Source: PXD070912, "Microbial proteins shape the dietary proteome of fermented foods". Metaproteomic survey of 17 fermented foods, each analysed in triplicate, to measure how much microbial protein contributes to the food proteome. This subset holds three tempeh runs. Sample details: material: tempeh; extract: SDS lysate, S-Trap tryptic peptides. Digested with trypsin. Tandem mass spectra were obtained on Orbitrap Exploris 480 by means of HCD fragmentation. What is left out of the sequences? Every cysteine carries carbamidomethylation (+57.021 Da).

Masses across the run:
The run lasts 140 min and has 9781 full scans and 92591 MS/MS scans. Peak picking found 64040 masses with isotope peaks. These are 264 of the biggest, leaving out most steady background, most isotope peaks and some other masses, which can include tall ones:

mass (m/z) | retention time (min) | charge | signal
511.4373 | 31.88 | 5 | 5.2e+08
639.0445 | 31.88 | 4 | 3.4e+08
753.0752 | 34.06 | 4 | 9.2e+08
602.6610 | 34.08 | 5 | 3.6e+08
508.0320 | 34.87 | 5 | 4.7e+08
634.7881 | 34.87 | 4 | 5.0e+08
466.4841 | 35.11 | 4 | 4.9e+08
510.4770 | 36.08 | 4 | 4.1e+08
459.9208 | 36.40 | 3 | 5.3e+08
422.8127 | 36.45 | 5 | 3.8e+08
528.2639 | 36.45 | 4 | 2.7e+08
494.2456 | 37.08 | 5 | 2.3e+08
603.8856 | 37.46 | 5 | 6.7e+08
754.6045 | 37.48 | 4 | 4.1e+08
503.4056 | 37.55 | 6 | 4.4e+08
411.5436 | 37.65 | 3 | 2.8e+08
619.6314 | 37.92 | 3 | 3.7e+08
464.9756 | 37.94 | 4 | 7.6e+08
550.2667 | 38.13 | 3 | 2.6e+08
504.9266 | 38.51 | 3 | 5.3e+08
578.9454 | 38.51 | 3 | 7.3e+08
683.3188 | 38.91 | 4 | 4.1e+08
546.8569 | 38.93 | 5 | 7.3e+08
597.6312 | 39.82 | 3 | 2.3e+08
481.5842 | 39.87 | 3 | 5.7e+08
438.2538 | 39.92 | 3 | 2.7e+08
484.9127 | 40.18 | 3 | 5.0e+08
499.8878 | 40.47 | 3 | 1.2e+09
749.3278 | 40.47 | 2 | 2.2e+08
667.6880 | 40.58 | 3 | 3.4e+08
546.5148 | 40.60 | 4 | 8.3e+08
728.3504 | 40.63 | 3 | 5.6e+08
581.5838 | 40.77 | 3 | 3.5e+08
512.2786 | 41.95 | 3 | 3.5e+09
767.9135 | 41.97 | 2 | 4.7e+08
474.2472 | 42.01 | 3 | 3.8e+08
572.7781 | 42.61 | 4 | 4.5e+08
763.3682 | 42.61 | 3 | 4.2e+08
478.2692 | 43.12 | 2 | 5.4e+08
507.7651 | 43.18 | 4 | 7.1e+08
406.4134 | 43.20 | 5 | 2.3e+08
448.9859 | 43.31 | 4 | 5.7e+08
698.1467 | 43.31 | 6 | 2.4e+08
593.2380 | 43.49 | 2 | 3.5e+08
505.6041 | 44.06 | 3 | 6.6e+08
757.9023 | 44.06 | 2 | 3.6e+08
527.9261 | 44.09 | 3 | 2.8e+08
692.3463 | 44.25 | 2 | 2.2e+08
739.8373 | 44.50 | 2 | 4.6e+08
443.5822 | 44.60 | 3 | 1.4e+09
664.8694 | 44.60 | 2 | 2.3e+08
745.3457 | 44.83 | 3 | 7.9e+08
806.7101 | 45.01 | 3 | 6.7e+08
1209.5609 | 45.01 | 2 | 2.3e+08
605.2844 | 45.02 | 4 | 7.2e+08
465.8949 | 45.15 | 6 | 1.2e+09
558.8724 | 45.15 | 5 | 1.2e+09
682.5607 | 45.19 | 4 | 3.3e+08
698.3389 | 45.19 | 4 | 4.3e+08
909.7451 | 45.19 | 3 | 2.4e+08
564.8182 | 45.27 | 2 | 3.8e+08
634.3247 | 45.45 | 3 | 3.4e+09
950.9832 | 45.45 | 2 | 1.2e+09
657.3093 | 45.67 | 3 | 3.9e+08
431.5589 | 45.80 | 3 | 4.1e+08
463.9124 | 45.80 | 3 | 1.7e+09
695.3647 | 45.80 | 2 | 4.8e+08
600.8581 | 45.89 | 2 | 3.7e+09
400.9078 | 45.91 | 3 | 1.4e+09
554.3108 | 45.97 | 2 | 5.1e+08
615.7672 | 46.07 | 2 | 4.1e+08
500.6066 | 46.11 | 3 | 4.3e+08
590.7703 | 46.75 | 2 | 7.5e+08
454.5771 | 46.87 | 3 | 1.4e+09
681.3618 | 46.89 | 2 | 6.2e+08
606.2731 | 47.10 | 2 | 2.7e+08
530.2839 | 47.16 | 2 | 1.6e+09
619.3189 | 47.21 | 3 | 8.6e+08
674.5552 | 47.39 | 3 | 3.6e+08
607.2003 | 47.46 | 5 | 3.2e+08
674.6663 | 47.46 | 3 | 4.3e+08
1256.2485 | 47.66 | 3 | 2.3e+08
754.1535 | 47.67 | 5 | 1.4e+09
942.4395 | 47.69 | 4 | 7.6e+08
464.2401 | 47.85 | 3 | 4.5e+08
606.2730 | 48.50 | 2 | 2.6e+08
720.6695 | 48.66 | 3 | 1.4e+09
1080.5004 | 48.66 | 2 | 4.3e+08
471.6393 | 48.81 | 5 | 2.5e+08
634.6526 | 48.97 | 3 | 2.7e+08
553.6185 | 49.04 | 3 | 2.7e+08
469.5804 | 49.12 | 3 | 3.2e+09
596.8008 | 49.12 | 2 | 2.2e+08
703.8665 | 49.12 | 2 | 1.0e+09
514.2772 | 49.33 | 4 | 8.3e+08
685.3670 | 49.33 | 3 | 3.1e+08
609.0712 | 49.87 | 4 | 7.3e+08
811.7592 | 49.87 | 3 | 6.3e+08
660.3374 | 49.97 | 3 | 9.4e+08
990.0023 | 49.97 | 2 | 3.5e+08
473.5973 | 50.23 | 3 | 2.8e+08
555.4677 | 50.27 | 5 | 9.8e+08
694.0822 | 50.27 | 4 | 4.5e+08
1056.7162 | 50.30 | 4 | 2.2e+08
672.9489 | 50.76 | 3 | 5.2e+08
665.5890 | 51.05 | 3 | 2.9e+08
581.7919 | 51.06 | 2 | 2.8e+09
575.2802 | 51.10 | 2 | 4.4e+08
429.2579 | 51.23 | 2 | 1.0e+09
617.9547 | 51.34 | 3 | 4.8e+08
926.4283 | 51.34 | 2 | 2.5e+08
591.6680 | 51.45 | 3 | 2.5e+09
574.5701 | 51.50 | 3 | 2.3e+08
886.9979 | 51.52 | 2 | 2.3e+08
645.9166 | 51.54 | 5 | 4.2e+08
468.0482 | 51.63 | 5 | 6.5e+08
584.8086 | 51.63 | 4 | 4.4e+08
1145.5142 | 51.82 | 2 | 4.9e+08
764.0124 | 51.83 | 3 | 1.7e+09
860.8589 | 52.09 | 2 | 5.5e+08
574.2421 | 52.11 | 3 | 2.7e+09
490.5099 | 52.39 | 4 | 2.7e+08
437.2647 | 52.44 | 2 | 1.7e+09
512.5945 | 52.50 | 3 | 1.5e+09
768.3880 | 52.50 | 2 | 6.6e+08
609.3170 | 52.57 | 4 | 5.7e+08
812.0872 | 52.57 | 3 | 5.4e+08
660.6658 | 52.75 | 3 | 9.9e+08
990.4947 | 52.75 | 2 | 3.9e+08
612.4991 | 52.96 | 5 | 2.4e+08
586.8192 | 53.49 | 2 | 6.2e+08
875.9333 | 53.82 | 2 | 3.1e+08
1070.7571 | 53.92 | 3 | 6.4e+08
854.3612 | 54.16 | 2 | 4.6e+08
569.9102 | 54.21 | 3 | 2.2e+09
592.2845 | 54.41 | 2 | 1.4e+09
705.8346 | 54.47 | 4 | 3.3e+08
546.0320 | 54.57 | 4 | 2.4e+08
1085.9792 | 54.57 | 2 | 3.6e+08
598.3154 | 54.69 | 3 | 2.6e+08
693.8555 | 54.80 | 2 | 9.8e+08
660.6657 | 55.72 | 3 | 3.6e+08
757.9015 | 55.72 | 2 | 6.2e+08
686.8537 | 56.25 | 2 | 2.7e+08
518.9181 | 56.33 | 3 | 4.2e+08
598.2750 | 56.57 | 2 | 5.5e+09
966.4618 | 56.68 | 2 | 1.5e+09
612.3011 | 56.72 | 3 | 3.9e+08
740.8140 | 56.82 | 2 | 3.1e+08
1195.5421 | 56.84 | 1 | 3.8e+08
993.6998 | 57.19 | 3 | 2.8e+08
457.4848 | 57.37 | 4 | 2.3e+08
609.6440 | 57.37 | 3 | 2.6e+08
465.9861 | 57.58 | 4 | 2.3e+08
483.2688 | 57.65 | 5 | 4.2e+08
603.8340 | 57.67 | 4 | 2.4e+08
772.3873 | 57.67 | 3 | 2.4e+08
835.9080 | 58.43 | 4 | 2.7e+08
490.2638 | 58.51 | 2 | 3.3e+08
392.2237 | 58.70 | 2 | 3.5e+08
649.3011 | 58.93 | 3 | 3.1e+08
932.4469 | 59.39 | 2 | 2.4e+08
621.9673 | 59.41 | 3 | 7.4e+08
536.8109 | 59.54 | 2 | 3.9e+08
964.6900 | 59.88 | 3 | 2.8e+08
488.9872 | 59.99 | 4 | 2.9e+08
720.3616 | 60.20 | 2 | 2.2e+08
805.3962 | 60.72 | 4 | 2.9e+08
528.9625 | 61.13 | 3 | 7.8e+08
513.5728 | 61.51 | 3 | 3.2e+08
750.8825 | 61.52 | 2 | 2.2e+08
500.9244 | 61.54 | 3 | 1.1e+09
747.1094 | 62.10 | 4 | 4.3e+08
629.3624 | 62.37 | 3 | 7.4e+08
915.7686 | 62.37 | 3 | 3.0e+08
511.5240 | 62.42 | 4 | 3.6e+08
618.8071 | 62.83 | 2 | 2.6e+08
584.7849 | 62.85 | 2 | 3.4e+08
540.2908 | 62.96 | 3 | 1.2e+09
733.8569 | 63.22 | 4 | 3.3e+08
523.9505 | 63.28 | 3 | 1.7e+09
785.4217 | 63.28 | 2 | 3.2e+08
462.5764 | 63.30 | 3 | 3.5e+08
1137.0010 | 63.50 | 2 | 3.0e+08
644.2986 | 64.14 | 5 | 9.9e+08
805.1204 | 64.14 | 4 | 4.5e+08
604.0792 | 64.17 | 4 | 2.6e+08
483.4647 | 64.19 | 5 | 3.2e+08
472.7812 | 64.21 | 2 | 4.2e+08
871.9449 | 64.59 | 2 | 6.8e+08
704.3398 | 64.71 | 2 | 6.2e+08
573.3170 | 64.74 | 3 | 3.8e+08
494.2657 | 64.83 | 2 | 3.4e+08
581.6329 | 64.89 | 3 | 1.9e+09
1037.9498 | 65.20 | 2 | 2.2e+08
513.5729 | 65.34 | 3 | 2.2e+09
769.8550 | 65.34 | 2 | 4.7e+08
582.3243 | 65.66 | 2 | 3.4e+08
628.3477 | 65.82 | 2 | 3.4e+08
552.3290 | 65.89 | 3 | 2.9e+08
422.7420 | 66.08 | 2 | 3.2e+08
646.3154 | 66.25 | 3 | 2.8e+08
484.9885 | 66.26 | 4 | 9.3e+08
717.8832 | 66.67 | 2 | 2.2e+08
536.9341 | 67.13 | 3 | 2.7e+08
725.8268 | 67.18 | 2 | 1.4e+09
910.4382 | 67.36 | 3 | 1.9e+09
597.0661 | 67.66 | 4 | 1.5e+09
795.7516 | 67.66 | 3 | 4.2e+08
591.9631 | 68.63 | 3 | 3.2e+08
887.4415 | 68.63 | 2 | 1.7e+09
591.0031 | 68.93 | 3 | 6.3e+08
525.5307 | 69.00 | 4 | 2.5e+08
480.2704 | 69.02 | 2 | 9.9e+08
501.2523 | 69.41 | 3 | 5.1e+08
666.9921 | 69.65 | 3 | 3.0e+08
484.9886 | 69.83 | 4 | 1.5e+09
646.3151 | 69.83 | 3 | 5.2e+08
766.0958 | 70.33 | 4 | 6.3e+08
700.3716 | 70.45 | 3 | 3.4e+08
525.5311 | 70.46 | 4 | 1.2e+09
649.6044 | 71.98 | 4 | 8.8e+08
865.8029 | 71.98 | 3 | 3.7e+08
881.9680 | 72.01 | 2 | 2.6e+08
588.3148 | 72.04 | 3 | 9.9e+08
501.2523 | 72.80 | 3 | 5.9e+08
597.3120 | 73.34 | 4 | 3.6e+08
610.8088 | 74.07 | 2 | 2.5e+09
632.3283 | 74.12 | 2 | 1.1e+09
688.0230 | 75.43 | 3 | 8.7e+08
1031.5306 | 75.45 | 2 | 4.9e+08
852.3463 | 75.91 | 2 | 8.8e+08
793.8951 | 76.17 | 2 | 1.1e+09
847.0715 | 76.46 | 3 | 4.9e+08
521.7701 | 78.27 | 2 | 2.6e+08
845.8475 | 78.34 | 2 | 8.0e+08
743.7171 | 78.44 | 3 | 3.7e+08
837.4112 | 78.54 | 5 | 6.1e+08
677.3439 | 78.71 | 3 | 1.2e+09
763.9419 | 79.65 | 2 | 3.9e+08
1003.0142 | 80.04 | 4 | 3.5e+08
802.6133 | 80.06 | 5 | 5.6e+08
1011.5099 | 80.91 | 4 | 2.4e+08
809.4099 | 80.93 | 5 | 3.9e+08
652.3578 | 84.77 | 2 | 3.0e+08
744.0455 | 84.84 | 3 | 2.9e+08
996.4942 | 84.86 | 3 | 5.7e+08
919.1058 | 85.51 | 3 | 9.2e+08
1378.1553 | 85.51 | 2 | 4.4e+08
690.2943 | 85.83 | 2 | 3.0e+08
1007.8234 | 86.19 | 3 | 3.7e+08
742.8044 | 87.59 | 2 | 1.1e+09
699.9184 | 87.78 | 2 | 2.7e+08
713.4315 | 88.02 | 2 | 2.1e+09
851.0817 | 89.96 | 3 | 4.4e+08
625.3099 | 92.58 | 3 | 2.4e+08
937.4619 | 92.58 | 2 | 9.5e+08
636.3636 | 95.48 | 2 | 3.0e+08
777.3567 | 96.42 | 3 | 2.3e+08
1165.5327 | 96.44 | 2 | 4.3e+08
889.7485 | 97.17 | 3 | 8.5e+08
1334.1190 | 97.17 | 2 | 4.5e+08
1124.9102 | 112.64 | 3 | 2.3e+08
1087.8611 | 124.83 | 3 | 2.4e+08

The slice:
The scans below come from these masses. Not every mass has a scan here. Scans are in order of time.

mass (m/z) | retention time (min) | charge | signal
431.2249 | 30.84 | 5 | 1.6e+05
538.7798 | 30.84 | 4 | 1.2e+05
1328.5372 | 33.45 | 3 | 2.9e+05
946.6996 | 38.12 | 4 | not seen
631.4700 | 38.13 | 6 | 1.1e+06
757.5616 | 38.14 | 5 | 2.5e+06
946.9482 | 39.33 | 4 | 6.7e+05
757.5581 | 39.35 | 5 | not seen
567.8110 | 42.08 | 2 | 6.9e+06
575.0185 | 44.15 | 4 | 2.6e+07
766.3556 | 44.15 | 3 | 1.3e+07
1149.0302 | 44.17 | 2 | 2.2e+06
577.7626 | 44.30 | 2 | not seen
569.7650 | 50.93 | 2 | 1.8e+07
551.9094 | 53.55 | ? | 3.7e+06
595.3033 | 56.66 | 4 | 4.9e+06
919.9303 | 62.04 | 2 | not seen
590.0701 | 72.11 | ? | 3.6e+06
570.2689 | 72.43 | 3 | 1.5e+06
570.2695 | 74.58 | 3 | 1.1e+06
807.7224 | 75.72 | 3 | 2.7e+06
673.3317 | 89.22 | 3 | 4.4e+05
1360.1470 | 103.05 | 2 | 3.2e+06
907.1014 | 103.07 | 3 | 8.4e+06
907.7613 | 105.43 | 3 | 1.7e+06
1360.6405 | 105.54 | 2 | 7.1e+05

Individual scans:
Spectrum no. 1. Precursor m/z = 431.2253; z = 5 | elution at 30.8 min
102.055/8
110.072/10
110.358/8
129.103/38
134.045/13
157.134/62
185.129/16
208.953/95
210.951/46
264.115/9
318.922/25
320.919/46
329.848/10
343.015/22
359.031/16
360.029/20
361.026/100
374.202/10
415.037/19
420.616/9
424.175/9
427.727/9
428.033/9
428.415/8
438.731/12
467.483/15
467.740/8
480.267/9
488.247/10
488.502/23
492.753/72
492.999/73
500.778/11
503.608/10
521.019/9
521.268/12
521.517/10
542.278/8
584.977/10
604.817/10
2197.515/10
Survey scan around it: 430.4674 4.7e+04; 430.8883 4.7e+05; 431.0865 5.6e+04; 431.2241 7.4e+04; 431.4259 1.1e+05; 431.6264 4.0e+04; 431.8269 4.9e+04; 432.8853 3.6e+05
Putative IDs: {"ALTDKDASAAAHKKPEGAQKD": 0.90}
Peak identities:
m/z 157.134: a2+
m/z 185.129: b2+
m/z 134.045: y1+
m/z 500.778: y9++
m/z 503.608: y15+++
m/z 604.817: y11++
m/z 110.072: imm(H)
m/z 427.727: y8-H2O++
m/z 102.055: imm(E)

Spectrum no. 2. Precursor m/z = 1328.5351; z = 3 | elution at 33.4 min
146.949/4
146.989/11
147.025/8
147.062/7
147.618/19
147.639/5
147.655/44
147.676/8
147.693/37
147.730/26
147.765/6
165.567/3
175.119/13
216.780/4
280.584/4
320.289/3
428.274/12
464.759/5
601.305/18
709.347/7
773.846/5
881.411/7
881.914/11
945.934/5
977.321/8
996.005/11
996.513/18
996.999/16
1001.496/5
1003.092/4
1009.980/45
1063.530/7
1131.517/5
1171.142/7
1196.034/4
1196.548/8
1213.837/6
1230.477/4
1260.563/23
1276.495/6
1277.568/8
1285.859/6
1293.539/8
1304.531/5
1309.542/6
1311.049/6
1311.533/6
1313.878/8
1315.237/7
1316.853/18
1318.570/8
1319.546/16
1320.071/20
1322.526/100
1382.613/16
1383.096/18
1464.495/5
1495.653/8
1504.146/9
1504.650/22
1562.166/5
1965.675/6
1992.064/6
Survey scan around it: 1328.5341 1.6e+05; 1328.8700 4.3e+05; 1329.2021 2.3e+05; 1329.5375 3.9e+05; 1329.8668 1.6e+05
Putative IDs: {"ESEEEEEDQDEDEEQDKESQESEGSESQREPRR": 0.90}
Peak identities:
m/z 1322.526: parent-H2O+++
m/z 1009.980: y17++
m/z 1260.563: y21++
m/z 1504.650: y25++ iso1
m/z 601.305: y10++
m/z 1382.613: y23++
m/z 175.119: y1+
m/z 428.274: y3+
m/z 881.914: y15++ iso1
m/z 1504.146: y25++
m/z 977.321: b8+
m/z 1495.653: y25-NH3++
m/z 709.347: y12++
m/z 881.411: y15++
m/z 1309.542: y22-NH3++
m/z 1965.675: b16+
m/z 464.759: y7++
m/z 945.934: y16++
m/z 1464.495: b12+
m/z 1131.517: y19++
m/z 1196.034: y20++

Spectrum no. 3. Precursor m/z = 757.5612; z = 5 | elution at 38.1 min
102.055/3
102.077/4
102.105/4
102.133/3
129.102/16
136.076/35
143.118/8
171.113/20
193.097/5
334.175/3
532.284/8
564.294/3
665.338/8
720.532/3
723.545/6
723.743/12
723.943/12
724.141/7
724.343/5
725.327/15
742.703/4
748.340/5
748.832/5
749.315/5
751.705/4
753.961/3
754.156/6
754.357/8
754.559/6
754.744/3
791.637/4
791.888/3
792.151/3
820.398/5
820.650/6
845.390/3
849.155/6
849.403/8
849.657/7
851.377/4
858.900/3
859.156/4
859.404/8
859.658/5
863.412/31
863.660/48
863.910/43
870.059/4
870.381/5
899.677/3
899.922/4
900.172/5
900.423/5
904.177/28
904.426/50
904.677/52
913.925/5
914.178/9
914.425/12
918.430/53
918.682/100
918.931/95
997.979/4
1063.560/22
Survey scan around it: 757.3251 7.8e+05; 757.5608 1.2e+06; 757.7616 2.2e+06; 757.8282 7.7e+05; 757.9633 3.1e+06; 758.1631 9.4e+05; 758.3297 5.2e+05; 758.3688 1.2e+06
Putative IDs: {"LGYGDDTTEKTQTNHKEENTSNEKPSTITSATSAK": 0.60}
Peak identities:
m/z 136.076: imm(Y)
m/z 1063.560: y11+
m/z 171.113: b2+
m/z 129.102: y1-H2O+
m/z 143.118: a2+
m/z 754.357: parent-NH3^5 iso1
m/z 665.338: y7+
m/z 532.284: y11++
m/z 754.156: parent-NH3^5
m/z 754.559: parent-NH3^5 iso2
m/z 997.979: y19++
m/z 334.175: b3+
m/z 564.294: y6+
m/z 102.055: imm(E)
m/z 753.961: parent-H2O^5

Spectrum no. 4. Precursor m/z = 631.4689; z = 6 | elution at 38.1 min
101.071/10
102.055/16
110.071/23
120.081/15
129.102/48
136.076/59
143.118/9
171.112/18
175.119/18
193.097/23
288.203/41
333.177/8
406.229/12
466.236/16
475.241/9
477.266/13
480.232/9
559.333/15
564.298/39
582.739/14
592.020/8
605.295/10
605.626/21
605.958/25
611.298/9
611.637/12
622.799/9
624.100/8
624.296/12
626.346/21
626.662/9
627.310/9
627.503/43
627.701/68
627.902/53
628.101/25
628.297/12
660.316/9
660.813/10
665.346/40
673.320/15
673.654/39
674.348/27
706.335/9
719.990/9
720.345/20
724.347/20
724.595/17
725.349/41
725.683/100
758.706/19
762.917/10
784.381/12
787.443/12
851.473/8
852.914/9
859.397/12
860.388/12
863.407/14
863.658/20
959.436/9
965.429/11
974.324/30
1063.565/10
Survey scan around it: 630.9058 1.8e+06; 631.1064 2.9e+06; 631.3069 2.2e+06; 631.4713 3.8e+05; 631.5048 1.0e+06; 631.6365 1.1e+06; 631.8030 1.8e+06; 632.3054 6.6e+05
Putative IDs: {"LGYGDDTTEKTQTNHKEENTSNEKPSTITSATSAK": 0.60}
Peak identities:
m/z 136.076: imm(Y)
m/z 129.102: y1-H2O+
m/z 665.346: y7+
m/z 564.298: y6+
m/z 110.071: imm(H)
m/z 171.112: b2+
m/z 102.055: imm(E)
m/z 477.266: y5+
m/z 406.229: y4+
m/z 101.071: imm(Q)
m/z 1063.565: y11+
m/z 143.118: a2+
m/z 475.241: y10-NH3++
m/z 333.177: y7++

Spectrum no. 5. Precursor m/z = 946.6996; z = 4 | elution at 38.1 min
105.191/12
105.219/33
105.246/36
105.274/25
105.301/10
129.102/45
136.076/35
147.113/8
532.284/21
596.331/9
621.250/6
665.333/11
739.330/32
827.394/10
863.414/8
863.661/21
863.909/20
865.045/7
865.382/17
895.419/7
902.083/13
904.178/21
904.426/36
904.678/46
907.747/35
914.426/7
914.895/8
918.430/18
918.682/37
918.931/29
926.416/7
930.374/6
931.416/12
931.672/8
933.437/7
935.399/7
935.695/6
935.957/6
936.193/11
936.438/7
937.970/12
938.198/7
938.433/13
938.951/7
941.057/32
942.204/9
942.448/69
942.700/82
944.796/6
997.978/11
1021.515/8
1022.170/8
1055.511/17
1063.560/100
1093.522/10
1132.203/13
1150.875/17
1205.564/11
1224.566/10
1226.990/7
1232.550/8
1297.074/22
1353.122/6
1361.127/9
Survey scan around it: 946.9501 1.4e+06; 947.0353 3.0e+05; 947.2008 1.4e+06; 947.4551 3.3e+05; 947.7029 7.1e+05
Putative IDs: {"LGYGDDTTEKTQTNHKEENTSNEKPSTITSATSAK": 0.90}
Peak identities:
m/z 1063.560: y11+
m/z 942.700: parent-NH3++++ iso1
m/z 942.448: parent-NH3++++
m/z 904.678: y33++++ iso2
m/z 129.102: y1-H2O+
m/z 918.682: y34++++ iso1
m/z 904.426: y33++++ iso1
m/z 907.747: b24+++
m/z 136.076: imm(Y)
m/z 918.931: y34++++ iso2
m/z 1297.074: b23++
m/z 904.178: y33++++
m/z 532.284: y11++
m/z 918.430: y34++++
m/z 865.382: b23+++ iso1
m/z 1150.875: y32+++
m/z 997.978: y19++
m/z 1093.522: y30+++
m/z 942.204: parent-H2O++++
m/z 596.331: y12++
m/z 1361.127: b24++
m/z 147.113: y1+
m/z 1232.550: b22++
m/z 895.419: b16++
m/z 865.045: b23+++
m/z 621.250: b6+
m/z 944.796: y26+++

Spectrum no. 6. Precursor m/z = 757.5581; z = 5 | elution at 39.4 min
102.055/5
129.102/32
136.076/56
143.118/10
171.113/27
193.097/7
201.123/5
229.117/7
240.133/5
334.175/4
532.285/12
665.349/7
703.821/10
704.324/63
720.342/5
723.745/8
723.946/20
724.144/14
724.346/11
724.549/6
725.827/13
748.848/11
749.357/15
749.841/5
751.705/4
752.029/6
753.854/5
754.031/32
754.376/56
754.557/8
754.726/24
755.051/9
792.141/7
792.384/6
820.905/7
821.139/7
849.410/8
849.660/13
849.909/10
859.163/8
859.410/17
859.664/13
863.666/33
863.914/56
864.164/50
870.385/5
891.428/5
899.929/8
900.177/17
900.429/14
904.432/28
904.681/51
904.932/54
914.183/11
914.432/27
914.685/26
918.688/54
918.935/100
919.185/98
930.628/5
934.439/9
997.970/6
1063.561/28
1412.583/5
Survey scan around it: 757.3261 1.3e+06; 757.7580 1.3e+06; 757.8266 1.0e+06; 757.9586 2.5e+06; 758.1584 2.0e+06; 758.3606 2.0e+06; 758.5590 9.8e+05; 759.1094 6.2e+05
The same neutral mass as scan 5, at another charge. Shared peaks include that scan's y11+, y11++ and y19++.
Putative IDs: {"LGYGDDTTEKTQTNHKEENTSNEKPSTITSATSAK": 0.60}
Peak identities:
m/z 136.076: imm(Y)
m/z 754.031: y21+++
m/z 129.102: y1-H2O+
m/z 1063.561: y11+
m/z 171.113: b2+
m/z 532.285: y11++
m/z 143.118: a2+
m/z 665.349: y7+
m/z 997.970: y19++
m/z 102.055: imm(E)
m/z 201.123: y2-NH3+
m/z 334.175: b3+

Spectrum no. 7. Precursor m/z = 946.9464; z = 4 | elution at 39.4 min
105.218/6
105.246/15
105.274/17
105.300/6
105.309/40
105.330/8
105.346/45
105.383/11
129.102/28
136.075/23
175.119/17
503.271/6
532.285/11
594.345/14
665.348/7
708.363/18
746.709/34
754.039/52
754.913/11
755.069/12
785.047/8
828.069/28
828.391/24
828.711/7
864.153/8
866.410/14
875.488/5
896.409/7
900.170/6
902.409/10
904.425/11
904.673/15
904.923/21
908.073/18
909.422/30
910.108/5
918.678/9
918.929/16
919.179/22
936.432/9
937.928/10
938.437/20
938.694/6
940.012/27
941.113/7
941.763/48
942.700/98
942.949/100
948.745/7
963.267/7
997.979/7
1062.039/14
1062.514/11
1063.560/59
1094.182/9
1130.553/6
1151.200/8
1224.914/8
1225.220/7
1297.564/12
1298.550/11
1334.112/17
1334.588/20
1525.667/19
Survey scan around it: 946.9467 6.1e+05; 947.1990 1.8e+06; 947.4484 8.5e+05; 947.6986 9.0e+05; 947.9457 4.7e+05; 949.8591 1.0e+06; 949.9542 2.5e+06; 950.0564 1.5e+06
Putative IDs: {"LGYGDDTTEKTQTN[Deamidated]HKEENTSNEKPSTITSATSAK": 0.40, "LGYGDDTTEKTQ[Deamidated]TNHKEENTSNEKPSTITSATSAK": 0.10}
The doubt is over which residue is modified.
Peak identities, taking the likeliest candidate:
m/z 942.949: parent-NH3++++ iso1
m/z 942.700: parent-NH3++++
m/z 1063.560: y11+
m/z 754.039: y21+++
m/z 129.102: y1-H2O+
m/z 136.075: imm(Y)
m/z 919.179: y34++++ iso2
m/z 904.923: y33++++ iso2
m/z 1525.667: b14+
m/z 908.073: b24+++
m/z 708.363: y20+++
m/z 918.929: y34++++ iso1
m/z 904.673: y33++++ iso1
m/z 1062.039: y20++
m/z 1297.564: b23++
m/z 532.285: y11++
m/z 904.425: y33++++
m/z 918.678: y34++++
m/z 1151.200: y32+++
m/z 997.979: y19++
m/z 665.348: y7+
m/z 1130.553: y21++

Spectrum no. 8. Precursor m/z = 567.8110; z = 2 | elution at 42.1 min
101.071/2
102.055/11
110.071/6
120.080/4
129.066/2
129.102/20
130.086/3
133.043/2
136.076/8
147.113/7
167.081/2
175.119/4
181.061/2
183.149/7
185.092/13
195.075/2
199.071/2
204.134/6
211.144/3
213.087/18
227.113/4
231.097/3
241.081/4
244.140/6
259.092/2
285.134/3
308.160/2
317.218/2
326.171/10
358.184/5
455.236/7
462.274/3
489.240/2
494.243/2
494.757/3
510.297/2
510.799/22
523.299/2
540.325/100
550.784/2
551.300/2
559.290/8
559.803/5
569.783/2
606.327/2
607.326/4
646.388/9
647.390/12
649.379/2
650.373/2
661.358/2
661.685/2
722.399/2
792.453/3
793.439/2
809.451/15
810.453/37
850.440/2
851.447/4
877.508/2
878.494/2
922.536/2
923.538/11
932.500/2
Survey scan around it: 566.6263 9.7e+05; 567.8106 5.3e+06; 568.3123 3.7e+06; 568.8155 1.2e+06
Putative IDs: {"DPIYSNKLGK": 0.99}
Peak identities:
m/z 129.102: y1-H2O+
m/z 213.087: b2+
m/z 809.451: y7+
m/z 185.092: a2+
m/z 326.171: b3+
m/z 646.388: y6+
m/z 136.076: imm(Y)
m/z 147.113: y1+
m/z 204.134: y2+
m/z 494.757: b9++
m/z 130.086: y1-NH3+
m/z 922.536: y8+
m/z 317.218: y3+
m/z 308.160: b3-H2O+
m/z 195.075: b2-H2O+
m/z 510.297: y9++

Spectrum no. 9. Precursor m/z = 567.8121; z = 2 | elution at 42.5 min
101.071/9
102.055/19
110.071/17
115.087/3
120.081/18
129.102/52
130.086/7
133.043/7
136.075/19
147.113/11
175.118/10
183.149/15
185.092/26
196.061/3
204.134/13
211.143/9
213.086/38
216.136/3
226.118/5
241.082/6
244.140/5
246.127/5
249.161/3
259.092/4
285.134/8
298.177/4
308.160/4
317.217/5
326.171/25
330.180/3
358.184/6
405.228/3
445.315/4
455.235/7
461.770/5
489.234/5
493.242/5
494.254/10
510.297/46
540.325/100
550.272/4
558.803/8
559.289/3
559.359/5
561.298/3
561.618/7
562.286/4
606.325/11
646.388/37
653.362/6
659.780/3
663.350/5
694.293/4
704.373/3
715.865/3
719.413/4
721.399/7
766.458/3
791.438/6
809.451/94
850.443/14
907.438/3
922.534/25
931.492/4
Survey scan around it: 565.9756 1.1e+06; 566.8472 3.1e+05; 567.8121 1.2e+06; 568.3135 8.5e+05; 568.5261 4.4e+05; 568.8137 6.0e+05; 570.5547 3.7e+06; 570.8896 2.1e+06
Same precursor as scan 8 and at about the same time. Shared peaks include that scan's b3+, y1+, y2+, y3+, y6+, y7+, y8+ and y9++.
Putative IDs: {"DPIYSNKLGK": 0.99}
Peak identities:
m/z 809.451: y7+
m/z 129.102: y1-H2O+
m/z 510.297: y9++
m/z 213.086: b2+
m/z 646.388: y6+
m/z 185.092: a2+
m/z 326.171: b3+
m/z 922.534: y8+
m/z 136.075: imm(Y)
m/z 183.149: int(PI-CO)
m/z 204.134: y2+
m/z 147.113: y1+
m/z 211.143: int(PI)
m/z 558.803: parent-H2O++
m/z 130.086: y1-NH3+
m/z 791.438: y7-H2O+
m/z 489.234: b4+
m/z 461.770: y8++
m/z 559.359: y5+
m/z 493.242: int(YSNK)
m/z 317.217: y3+
m/z 308.160: b3-H2O+
m/z 931.492: b8+
m/z 298.177: a3+
m/z 445.315: y4+
m/z 405.228: y7++

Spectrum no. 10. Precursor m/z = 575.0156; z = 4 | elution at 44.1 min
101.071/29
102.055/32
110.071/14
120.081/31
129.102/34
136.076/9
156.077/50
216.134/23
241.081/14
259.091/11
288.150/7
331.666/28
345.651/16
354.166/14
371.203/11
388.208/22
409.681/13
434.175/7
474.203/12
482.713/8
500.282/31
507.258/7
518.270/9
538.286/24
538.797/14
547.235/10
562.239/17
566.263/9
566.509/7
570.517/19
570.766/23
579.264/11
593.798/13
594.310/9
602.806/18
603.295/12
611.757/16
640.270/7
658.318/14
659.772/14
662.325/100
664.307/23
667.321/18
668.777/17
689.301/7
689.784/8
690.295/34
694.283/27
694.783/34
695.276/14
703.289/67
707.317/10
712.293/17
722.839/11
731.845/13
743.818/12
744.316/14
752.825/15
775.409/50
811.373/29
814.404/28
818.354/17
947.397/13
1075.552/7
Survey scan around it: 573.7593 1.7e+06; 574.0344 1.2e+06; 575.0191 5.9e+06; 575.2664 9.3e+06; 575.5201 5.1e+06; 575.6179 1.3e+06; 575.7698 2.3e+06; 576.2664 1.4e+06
Putative IDs: {"QGQHQQQEEEGGSVLSGFSKH": 0.99}
Peak identities:
m/z 662.325: y6+
m/z 703.289: b13-H2O++
m/z 775.409: y7+
m/z 156.077: y1+
m/z 690.295: b6-NH3+
m/z 102.055: imm(E)
m/z 120.081: imm(F)
m/z 101.071: a1+
m/z 331.666: y6++
m/z 538.286: y11++
m/z 570.766: parent-NH3++++
m/z 216.134: int(SK)
m/z 388.208: y7++
m/z 570.517: parent-H2O++++
m/z 602.806: y12++
m/z 667.321: y13++
m/z 818.354: b7-NH3+
m/z 668.777: b12++
m/z 562.239: b5-NH3+
m/z 712.293: b13++
m/z 611.757: b10++
m/z 345.651: b6-NH3++
m/z 752.825: b14-H2O++
m/z 354.166: b6++
m/z 241.081: int(EE-H2O)
m/z 658.318: y13-H2O++
m/z 659.772: b12-H2O++
m/z 110.071: imm(H)
m/z 731.845: y14++
m/z 593.798: y12-H2O++
m/z 409.681: b7-NH3++
m/z 947.397: b8-NH3+
m/z 474.203: b8-NH3++
m/z 259.091: int(EE)
m/z 579.264: b5+
m/z 722.839: y14-H2O++
m/z 371.203: y3+
m/z 707.317: b6+
m/z 547.235: b9++
m/z 518.270: y4+
m/z 482.713: b8++
m/z 1075.552: y11+
m/z 640.270: b11++
m/z 434.175: b4-NH3+
m/z 288.150: y5++

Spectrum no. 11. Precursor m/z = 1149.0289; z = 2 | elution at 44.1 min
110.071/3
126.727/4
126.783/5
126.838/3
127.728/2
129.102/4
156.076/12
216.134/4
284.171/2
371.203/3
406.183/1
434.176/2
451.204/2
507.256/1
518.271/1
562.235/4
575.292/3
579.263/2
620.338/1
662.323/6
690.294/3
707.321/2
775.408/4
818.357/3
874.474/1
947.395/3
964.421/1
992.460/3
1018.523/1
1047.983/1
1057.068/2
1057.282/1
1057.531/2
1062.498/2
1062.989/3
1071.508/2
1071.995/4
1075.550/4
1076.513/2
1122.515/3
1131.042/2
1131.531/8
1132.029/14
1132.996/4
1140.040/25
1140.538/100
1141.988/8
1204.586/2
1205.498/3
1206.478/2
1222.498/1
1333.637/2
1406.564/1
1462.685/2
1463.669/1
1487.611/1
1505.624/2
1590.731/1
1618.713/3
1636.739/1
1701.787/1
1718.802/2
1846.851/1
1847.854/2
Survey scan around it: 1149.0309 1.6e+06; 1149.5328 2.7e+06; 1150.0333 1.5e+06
Same neutral mass as scan 10, at another charge and at about the same time. Recurring here: that scan's b5+, b6+, y1+, y3+, y4+, y6+, y7+ and y11+.
Putative IDs: {"QGQHQQQEEEGGSVLSGFSKH": 0.99}
Peak identities:
m/z 156.076: y1+
m/z 662.323: y6+
m/z 1075.550: y11+
m/z 775.408: y7+
m/z 216.134: int(SK)
m/z 562.235: b5-NH3+
m/z 992.460: y18++
m/z 371.203: y3+
m/z 575.292: y5+
m/z 1618.713: b15-NH3+
m/z 690.294: b6-NH3+
m/z 110.071: imm(H)
m/z 1062.989: b20-NH3++
m/z 947.395: b8-NH3+
m/z 579.263: b5+
m/z 451.204: b4+
m/z 1204.586: y12+
m/z 434.176: b4-NH3+
m/z 1505.624: b14-NH3+
m/z 1333.637: y13+
m/z 1057.531: y11-H2O+
m/z 284.171: y2+
m/z 1062.498: b20-H2O++
m/z 1462.685: y14+
m/z 1718.802: y16+
m/z 707.321: b6+
m/z 1847.854: y17+ iso1
m/z 1590.731: y15+
m/z 1222.498: b10+
m/z 1846.851: y17+
m/z 518.271: y4+
m/z 964.421: b8+
m/z 1018.523: y10+
m/z 1047.983: y19-NH3++
m/z 874.474: y8+
m/z 1406.564: b13-NH3+

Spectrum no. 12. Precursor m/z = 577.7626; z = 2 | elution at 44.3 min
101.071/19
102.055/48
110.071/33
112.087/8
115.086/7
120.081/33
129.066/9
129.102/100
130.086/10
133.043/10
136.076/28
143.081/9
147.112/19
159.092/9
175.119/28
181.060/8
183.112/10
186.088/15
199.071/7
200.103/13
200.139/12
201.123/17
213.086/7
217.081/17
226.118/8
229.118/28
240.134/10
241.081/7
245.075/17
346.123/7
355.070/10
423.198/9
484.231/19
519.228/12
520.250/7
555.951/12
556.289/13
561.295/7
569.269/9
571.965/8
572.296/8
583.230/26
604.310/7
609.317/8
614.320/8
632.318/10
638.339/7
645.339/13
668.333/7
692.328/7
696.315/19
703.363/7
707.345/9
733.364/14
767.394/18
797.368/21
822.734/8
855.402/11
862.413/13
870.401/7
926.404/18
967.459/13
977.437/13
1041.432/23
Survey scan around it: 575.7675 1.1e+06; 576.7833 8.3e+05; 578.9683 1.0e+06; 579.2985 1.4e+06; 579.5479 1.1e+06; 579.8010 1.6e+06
Putative IDs: {"IDETICTM[Oxidation]R": 0.99}
Peak identities:
m/z 102.055: imm(E)
m/z 229.118: b2+
m/z 175.119: y1+
m/z 583.230: y4+
m/z 1041.432: y8+
m/z 797.368: y6+
m/z 696.315: y5+
m/z 926.404: y7+
m/z 201.123: a2+
m/z 733.364: y6-CH4SO+
m/z 977.437: y8-CH4SO+
m/z 133.043: imm(C(cam))
m/z 632.318: y5-CH4SO+
m/z 423.198: y3+
m/z 572.296: b5+
m/z 112.087: imm(R-NH3)
m/z 346.123: int(DET)

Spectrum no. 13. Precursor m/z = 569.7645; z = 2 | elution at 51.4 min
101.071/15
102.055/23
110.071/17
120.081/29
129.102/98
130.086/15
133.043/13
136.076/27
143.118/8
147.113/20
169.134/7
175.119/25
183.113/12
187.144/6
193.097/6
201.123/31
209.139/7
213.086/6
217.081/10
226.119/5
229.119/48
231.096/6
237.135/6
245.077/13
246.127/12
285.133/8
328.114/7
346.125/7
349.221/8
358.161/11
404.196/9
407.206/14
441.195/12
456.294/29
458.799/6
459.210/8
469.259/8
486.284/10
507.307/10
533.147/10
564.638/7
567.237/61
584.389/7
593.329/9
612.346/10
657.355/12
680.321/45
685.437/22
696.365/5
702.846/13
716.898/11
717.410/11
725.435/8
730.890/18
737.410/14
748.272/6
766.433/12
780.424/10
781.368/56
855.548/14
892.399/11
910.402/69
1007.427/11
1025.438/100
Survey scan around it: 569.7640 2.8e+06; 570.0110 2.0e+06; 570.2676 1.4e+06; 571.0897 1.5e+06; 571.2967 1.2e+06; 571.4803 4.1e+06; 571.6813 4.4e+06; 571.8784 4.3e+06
Against scan 12, this peptide measures about 16.00 Da lighter. Recurring here: scan 12's b2+ and y1+. Moved by the same mass: scan 12's y3+ to 407.206, y4+ to 567.237, y5+ to 680.321, y6+ to 781.368, y7+ to 910.402.
Putative IDs: {"IDETICTMR": 0.99}
Peak identities:
m/z 1025.438: y8+
m/z 910.402: y7+
m/z 567.237: y4+
m/z 781.368: y6+
m/z 229.119: b2+
m/z 680.321: y5+
m/z 201.123: a2+
m/z 175.119: y1+
m/z 102.055: imm(E)
m/z 407.206: y3+
m/z 245.077: int(DE)
m/z 133.043: imm(C(cam))
m/z 441.195: b4-H2O+
m/z 358.161: b3+
m/z 892.399: y7-H2O+
m/z 1007.427: y8-H2O+
m/z 217.081: int(DE-CO)
m/z 459.210: b4+
m/z 346.125: int(DET)
m/z 328.114: int(DET-H2O)
m/z 231.096: int(ET)
m/z 213.086: int(ET-H2O)

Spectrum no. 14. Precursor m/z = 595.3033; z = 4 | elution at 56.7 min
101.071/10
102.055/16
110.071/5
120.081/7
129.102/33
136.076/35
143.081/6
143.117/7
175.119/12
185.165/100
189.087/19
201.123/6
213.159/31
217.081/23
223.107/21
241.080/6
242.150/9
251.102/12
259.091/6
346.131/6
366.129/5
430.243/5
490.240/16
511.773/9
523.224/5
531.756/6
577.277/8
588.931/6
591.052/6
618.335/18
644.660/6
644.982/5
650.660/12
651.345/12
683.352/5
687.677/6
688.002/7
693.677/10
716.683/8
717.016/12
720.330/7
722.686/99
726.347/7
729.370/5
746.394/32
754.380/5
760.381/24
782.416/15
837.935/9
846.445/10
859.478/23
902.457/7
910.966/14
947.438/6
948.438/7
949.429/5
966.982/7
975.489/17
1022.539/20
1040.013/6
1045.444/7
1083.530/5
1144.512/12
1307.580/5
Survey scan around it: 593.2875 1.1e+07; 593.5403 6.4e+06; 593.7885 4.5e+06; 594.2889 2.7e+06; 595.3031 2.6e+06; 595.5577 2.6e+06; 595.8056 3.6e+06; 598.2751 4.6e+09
Putative IDs: {"VLSEEEQAKENVYIQKWER": 0.99}
Peak identities:
m/z 185.165: a2+
m/z 722.686: y17+++
m/z 136.076: imm(Y)
m/z 746.394: y5+
m/z 213.159: b2+
m/z 217.081: int(SE)
m/z 859.478: y6+
m/z 1022.539: y7+
m/z 189.087: int(SE-CO)
m/z 618.335: y4+
m/z 975.489: y15++
m/z 102.055: imm(E)
m/z 490.240: y3+
m/z 782.416: y12++
m/z 910.966: y14++
m/z 650.660: y15+++
m/z 175.119: y1+
m/z 693.677: y16+++
m/z 101.071: imm(Q)
m/z 846.445: y13++
m/z 511.773: y7++
m/z 837.935: y13-NH3++
m/z 242.150: int(IQ)
m/z 902.457: y14-NH3++
m/z 966.982: y15-NH3++
m/z 201.123: int(LS)
m/z 591.052: parent-NH3++++
m/z 259.091: int(EE)
m/z 1040.013: y16++
m/z 241.080: int(EE-H2O)
m/z 1083.530: y17++
m/z 729.370: y5-NH3+
m/z 430.243: y6++

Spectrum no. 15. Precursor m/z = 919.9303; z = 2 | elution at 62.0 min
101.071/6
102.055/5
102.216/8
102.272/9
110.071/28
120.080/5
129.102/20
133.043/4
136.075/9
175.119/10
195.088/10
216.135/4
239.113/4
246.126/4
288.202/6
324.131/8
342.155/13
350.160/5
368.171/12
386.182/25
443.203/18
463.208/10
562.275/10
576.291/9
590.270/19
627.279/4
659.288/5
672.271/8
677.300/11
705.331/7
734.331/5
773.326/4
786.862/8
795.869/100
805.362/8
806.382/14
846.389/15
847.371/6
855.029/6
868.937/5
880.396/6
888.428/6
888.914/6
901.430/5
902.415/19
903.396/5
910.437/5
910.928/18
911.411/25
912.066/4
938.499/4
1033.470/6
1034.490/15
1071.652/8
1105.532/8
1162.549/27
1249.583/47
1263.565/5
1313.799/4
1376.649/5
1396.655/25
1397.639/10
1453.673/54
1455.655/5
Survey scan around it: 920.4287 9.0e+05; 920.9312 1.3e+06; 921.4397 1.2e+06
Putative IDs: {"FTHGFSGADITEICQR": 0.98}
Peak identities:
m/z 795.869: y14++
m/z 1453.673: y13+
m/z 1249.583: y11+
m/z 110.071: imm(H)
m/z 1162.549: y10+
m/z 386.182: b3+
m/z 1396.655: y12+
m/z 911.411: parent-NH3++
m/z 590.270: b5+
m/z 443.203: b4+
m/z 910.928: parent-H2O++
m/z 1034.490: y8+
m/z 846.389: y15++
m/z 806.382: y6+
m/z 342.155: int(HGF)
m/z 368.171: b3-H2O+
m/z 677.300: b6+
m/z 463.208: y3+
m/z 562.275: a5+
m/z 195.088: int(HG)
m/z 175.119: y1+
m/z 576.291: y4+
m/z 1105.532: y9+
m/z 805.362: b8+
m/z 786.862: y14-H2O++
m/z 705.331: y5+
m/z 1033.470: b10+
m/z 101.071: imm(Q)
m/z 120.080: imm(F)
m/z 1263.565: b12+
m/z 102.055: imm(E)
m/z 1376.649: b13+
m/z 659.288: b6-H2O+
m/z 734.331: b7+
m/z 239.113: int(TH)
m/z 133.043: imm(C(cam))

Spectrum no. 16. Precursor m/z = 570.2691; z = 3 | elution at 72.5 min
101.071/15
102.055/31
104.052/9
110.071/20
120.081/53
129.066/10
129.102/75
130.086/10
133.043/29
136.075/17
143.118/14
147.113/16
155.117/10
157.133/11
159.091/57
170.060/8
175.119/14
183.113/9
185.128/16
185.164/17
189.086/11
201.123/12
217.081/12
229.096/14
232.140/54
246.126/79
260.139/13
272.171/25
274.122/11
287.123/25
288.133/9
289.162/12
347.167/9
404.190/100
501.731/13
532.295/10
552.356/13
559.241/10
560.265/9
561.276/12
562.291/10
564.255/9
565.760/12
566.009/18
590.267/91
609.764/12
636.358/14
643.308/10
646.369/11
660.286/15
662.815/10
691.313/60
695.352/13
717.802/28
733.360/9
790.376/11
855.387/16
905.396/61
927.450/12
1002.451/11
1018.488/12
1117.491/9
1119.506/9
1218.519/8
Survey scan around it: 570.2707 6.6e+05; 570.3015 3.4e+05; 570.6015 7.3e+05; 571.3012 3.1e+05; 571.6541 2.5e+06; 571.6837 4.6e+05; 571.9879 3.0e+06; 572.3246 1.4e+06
Putative IDs: {"GDLNKDFDITWGDGR": 0.99}
Peak identities:
m/z 404.190: y4+
m/z 590.267: y5+
m/z 905.396: b8+
m/z 691.313: y6+
m/z 159.091: imm(W)
m/z 232.140: y2+
m/z 120.081: imm(F)
m/z 287.123: y5-NH3++
m/z 175.119: y1+
m/z 260.139: int(TW-CO)
m/z 1018.488: b9+
m/z 790.376: b7+
m/z 643.308: b6+
m/z 347.167: y3+
m/z 560.265: b10++
m/z 564.255: parent-H2O+++
m/z 288.133: int(TW)

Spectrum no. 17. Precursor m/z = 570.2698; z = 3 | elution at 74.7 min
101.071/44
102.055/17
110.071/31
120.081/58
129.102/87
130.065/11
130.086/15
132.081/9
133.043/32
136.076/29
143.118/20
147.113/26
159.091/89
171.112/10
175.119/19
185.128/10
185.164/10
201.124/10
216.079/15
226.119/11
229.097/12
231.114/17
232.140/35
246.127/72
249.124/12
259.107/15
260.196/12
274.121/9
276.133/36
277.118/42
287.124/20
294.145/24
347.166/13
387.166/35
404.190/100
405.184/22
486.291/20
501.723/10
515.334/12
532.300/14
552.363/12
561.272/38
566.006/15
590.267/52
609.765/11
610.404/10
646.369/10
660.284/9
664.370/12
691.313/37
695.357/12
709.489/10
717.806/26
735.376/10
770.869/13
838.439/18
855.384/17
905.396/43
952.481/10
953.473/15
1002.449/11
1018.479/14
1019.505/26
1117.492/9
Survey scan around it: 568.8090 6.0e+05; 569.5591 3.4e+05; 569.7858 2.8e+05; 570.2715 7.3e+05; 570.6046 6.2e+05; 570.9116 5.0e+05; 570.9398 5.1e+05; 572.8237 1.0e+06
Same precursor as scan 16, but 2 min later. Recurring here: that scan's b8+, b9+, y1+, y2+, y3+, y4+, y5+ and y6+.
Putative IDs: {"GDLNKDFDITWGDGR": 0.99}
Peak identities:
m/z 404.190: y4+
m/z 159.091: imm(W)
m/z 120.081: imm(F)
m/z 590.267: y5+
m/z 905.396: b8+
m/z 691.313: y6+
m/z 232.140: y2+
m/z 287.124: y5-NH3++
m/z 175.119: y1+
m/z 1018.479: b9+
m/z 347.166: y3+

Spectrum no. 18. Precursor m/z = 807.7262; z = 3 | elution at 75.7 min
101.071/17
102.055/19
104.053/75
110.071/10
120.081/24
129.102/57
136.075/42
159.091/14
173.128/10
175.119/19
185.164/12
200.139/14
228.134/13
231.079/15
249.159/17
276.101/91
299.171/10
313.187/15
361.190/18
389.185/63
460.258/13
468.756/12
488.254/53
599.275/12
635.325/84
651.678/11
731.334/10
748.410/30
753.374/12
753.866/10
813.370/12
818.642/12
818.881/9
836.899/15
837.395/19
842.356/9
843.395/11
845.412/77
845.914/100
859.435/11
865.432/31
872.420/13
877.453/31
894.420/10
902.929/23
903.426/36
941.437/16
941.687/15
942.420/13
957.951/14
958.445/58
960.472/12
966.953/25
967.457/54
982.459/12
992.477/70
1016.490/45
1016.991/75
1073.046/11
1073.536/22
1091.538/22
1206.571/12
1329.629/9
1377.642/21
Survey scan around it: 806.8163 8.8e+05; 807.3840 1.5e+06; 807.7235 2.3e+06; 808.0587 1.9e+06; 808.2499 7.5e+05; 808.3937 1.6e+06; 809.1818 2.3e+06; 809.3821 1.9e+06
Putative IDs: {"SGMLVQDPSKGNDVDEIFNQAR selected as M+1": 0.99}
Peak identities:
m/z 845.914: y15++ iso1
m/z 276.101: b3+
m/z 635.325: y5+
m/z 845.412: y15++
m/z 104.053: imm(M)
m/z 1016.991: y18++ iso1
m/z 992.477: y8+
m/z 389.185: b4+
m/z 958.445: b18-NH3++
m/z 967.457: b18++ iso1
m/z 488.254: b5+
m/z 1016.490: y18++
m/z 903.426: y16++ iso1
m/z 877.453: y7+
m/z 748.410: y6+
m/z 966.953: b18++
m/z 120.081: imm(F)
m/z 902.929: y16++
m/z 1073.536: y9-H2O+
m/z 1091.538: y9+
m/z 1377.642: y12+
m/z 837.395: y15-NH3++ iso1
m/z 175.119: y1+
m/z 102.055: imm(E)
m/z 361.190: a4+
m/z 101.071: imm(Q)
m/z 313.187: int(PSK)
m/z 836.899: y15-NH3++
m/z 957.951: b18-H2O++
m/z 200.139: int(VQ-CO)
m/z 228.134: int(VQ)
m/z 460.258: a5+
m/z 599.275: int(PSKGND)
m/z 1206.571: y10+
m/z 753.374: y13++
m/z 859.435: y7-H2O+
m/z 731.334: b7+
m/z 894.420: y16-NH3++

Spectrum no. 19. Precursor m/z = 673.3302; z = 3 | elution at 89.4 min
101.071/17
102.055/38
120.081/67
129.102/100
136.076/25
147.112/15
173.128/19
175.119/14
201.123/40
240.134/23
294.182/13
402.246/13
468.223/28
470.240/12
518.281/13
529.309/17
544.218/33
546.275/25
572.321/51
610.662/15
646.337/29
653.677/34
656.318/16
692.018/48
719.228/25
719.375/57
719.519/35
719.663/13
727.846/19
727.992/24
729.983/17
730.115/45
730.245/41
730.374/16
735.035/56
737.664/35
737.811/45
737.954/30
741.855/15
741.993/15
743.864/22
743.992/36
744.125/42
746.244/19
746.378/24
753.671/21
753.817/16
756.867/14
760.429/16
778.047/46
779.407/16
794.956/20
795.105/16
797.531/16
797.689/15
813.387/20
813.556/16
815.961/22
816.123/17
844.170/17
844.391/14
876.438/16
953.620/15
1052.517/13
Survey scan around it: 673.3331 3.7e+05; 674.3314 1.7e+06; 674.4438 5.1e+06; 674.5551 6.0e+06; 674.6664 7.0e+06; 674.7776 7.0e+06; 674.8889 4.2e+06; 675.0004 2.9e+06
Putative IDs: {"SLASFPQGCFYSTAVGGLR": 0.90}
Peak identities:
m/z 120.081: imm(F)
m/z 201.123: b2+
m/z 136.076: imm(Y)
m/z 173.128: a2+
m/z 101.071: imm(Q)
m/z 760.429: y8+
m/z 756.867: y14++
m/z 175.119: y1+
m/z 402.246: y4+

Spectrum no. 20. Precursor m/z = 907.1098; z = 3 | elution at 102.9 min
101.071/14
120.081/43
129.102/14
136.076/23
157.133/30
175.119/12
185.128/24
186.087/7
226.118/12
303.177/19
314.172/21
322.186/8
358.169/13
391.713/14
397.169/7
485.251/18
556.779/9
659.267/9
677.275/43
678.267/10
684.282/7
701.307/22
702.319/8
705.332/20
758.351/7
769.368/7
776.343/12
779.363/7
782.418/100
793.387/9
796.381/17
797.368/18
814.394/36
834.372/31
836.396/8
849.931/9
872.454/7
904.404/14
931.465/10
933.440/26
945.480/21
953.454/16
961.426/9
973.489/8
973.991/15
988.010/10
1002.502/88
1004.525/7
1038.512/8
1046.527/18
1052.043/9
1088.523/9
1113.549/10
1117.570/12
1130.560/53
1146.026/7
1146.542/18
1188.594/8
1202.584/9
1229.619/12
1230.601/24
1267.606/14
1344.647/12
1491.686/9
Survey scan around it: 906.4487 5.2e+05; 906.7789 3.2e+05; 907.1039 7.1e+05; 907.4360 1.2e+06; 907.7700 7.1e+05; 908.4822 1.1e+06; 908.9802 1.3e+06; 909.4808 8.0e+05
Putative IDs: {"LDATANDIPSETFDVQGYPTVYFR": 0.90}
Peak identities:
m/z 782.418: y6+
m/z 1002.502: y8+
m/z 1130.560: y9+
m/z 120.081: imm(F)
m/z 677.275: int(PSETFD)
m/z 814.394: b8+
m/z 136.076: imm(Y)
m/z 701.307: b7+
m/z 945.480: y7+
m/z 485.251: y3+
m/z 797.368: b8-NH3+
m/z 796.381: b8-H2O+
m/z 953.454: y16++
m/z 391.713: y6++
m/z 101.071: imm(Q)
m/z 358.169: int(ATAN)
m/z 1229.619: y10+
m/z 175.119: y1+
m/z 1344.647: y11+
m/z 556.779: y9-H2O++
m/z 322.186: y2+
m/z 186.087: int(AN)
m/z 684.282: b7-NH3+
Looks chimeric with: AIELDTESDGKELQAALVEWTDQR, charge 3, m/z 906.45; its peaks: b2+ 185.128, y2+ 303.177, b3+ 314.172, y5+ 705.332, y6+ 834.372, y7+ 933.440, y8+ 1046.527, y10+ 1188.594

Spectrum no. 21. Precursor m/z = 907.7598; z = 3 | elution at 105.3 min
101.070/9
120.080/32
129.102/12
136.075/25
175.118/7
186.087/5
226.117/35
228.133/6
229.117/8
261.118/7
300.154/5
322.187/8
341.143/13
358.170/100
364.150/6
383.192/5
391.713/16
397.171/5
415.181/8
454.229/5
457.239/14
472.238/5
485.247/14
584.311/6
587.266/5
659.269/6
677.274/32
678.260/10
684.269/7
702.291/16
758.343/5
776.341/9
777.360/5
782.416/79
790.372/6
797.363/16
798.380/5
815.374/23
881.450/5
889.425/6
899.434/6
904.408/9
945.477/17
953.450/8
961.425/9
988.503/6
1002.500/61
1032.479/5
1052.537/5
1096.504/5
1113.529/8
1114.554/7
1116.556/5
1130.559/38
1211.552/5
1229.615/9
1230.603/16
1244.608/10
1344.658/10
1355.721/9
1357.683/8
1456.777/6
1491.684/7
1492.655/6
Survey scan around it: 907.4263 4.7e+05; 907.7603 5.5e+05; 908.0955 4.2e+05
Putative IDs: {"LDATAN[Deamidated]DIPSETFDVQGYPTVYFR selected as M+1": 0.90}
Peak identities:
m/z 782.416: y6+
m/z 1002.500: y8+
m/z 1130.559: y9+
m/z 120.080: imm(F)
m/z 677.274: int(PSETFD)
m/z 136.075: imm(Y)
m/z 815.374: b8+
m/z 945.477: y7+
m/z 797.363: b8-H2O+
m/z 702.291: b7+
m/z 391.713: y6++
m/z 485.247: y3+
m/z 1344.658: y11+
m/z 1229.615: y10+
m/z 101.070: imm(Q)
m/z 1113.529: y9-NH3+
m/z 229.117: b2+
m/z 953.450: y16++
m/z 322.187: y2+
m/z 415.181: int(AN[Deamidated]DI)
m/z 175.118: y1+
m/z 584.311: y4+
m/z 364.150: int(TFD)
m/z 228.133: int(VQ)
m/z 300.154: b3+
m/z 587.266: b6+
m/z 454.229: b5-H2O+
m/z 186.087: int(QG)
m/z 383.192: b4-H2O+
m/z 472.238: b5+

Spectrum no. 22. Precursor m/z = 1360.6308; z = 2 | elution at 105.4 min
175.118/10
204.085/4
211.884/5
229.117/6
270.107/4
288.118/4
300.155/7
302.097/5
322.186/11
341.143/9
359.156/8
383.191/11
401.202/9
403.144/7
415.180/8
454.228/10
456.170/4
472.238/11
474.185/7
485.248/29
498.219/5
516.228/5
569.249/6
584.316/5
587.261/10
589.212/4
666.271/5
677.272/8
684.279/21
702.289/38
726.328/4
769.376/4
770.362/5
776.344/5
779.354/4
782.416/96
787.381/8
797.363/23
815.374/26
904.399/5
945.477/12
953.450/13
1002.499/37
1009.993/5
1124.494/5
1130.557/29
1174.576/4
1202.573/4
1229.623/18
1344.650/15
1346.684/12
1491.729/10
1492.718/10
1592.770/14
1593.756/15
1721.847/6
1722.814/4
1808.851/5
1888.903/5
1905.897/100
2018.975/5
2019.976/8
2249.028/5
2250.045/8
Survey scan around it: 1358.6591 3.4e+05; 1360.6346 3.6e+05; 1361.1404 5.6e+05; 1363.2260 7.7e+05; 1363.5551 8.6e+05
Relative to scan 20, this peptide measures about 0.94 Da heavier. Recurring here: that scan's y3+, y6+, y7+, y8+, y9+, y10+, y11+ and y16++.
Putative IDs: {"LDATAN[Deamidated]DIPSETFDVQGYPTVYFR": 0.99}
Peak identities:
m/z 1905.897: y16+
m/z 782.416: y6+
m/z 702.289: b7+
m/z 1002.499: y8+
m/z 485.248: y3+
m/z 1130.557: y9+
m/z 815.374: b8+
m/z 797.363: b8-H2O+
m/z 684.279: b7-H2O+
m/z 1229.623: y10+
m/z 1344.650: y11+
m/z 1592.770: y13+
m/z 953.450: y16++
m/z 945.477: y7+
m/z 383.191: b4-H2O+
m/z 322.186: y2+
m/z 472.238: b5+
m/z 454.228: b5-H2O+
m/z 175.118: y1+
m/z 1491.729: y12+
m/z 587.261: b6+
m/z 401.202: b4+
m/z 2019.976: y17+ iso1
m/z 415.180: int(AN[Deamidated]DI)
m/z 2250.045: y19+ iso1
m/z 787.381: a8+
m/z 677.272: int(PSETFD)
m/z 359.156: int(DATA)
m/z 403.144: int(TAN[Deamidated]D)
m/z 300.155: b3+
m/z 569.249: b6-H2O+
m/z 229.117: b2+
m/z 584.316: y4+
m/z 1808.851: y15+
m/z 2018.975: y17+
m/z 1009.993: y17++
m/z 302.097: int(AN[Deamidated]D)
m/z 2249.028: y19+
m/z 288.118: int(DAT)
m/z 270.107: int(DAT-H2O)

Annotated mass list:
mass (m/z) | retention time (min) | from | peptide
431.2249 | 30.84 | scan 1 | ALTDKDASAAAHKKPEGAQKD
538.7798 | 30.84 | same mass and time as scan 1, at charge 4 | ALTDKDASAAAHKKPEGAQKD
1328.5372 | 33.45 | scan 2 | ESEEEEEDQDEDEEQDKESQESEGSESQREPRR
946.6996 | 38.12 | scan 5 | LGYGDDTTEKTQTNHKEENTSNEKPSTITSATSAK
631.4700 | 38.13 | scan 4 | LGYGDDTTEKTQTNHKEENTSNEKPSTITSATSAK (uncertain)
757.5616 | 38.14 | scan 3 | LGYGDDTTEKTQTNHKEENTSNEKPSTITSATSAK (uncertain)
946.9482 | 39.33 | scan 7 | LGYGDDTTEKTQTN[Deamidated]HKEENTSNEKPSTITSATSAK (only a guess)
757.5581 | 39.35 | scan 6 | LGYGDDTTEKTQTNHKEENTSNEKPSTITSATSAK (uncertain)
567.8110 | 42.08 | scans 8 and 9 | DPIYSNKLGK
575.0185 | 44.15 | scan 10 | QGQHQQQEEEGGSVLSGFSKH
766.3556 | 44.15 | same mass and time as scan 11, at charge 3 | QGQHQQQEEEGGSVLSGFSKH
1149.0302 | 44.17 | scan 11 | QGQHQQQEEEGGSVLSGFSKH
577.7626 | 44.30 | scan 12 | IDETICTM[Oxidation]R
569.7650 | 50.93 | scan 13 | IDETICTMR
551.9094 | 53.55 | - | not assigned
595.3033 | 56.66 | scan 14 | VLSEEEQAKENVYIQKWER
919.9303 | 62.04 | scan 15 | FTHGFSGADITEICQR
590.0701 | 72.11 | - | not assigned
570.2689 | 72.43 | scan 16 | GDLNKDFDITWGDGR
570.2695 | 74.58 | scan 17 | GDLNKDFDITWGDGR
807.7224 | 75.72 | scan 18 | SGMLVQDPSKGNDVDEIFNQAR selected as M+1
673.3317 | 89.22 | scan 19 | SLASFPQGCFYSTAVGGLR
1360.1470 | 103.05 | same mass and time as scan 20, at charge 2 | LDATANDIPSETFDVQGYPTVYFR
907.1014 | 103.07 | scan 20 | LDATANDIPSETFDVQGYPTVYFR
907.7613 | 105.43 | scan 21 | LDATAN[Deamidated]DIPSETFDVQGYPTVYFR selected as M+1
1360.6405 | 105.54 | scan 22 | LDATAN[Deamidated]DIPSETFDVQGYPTVYFR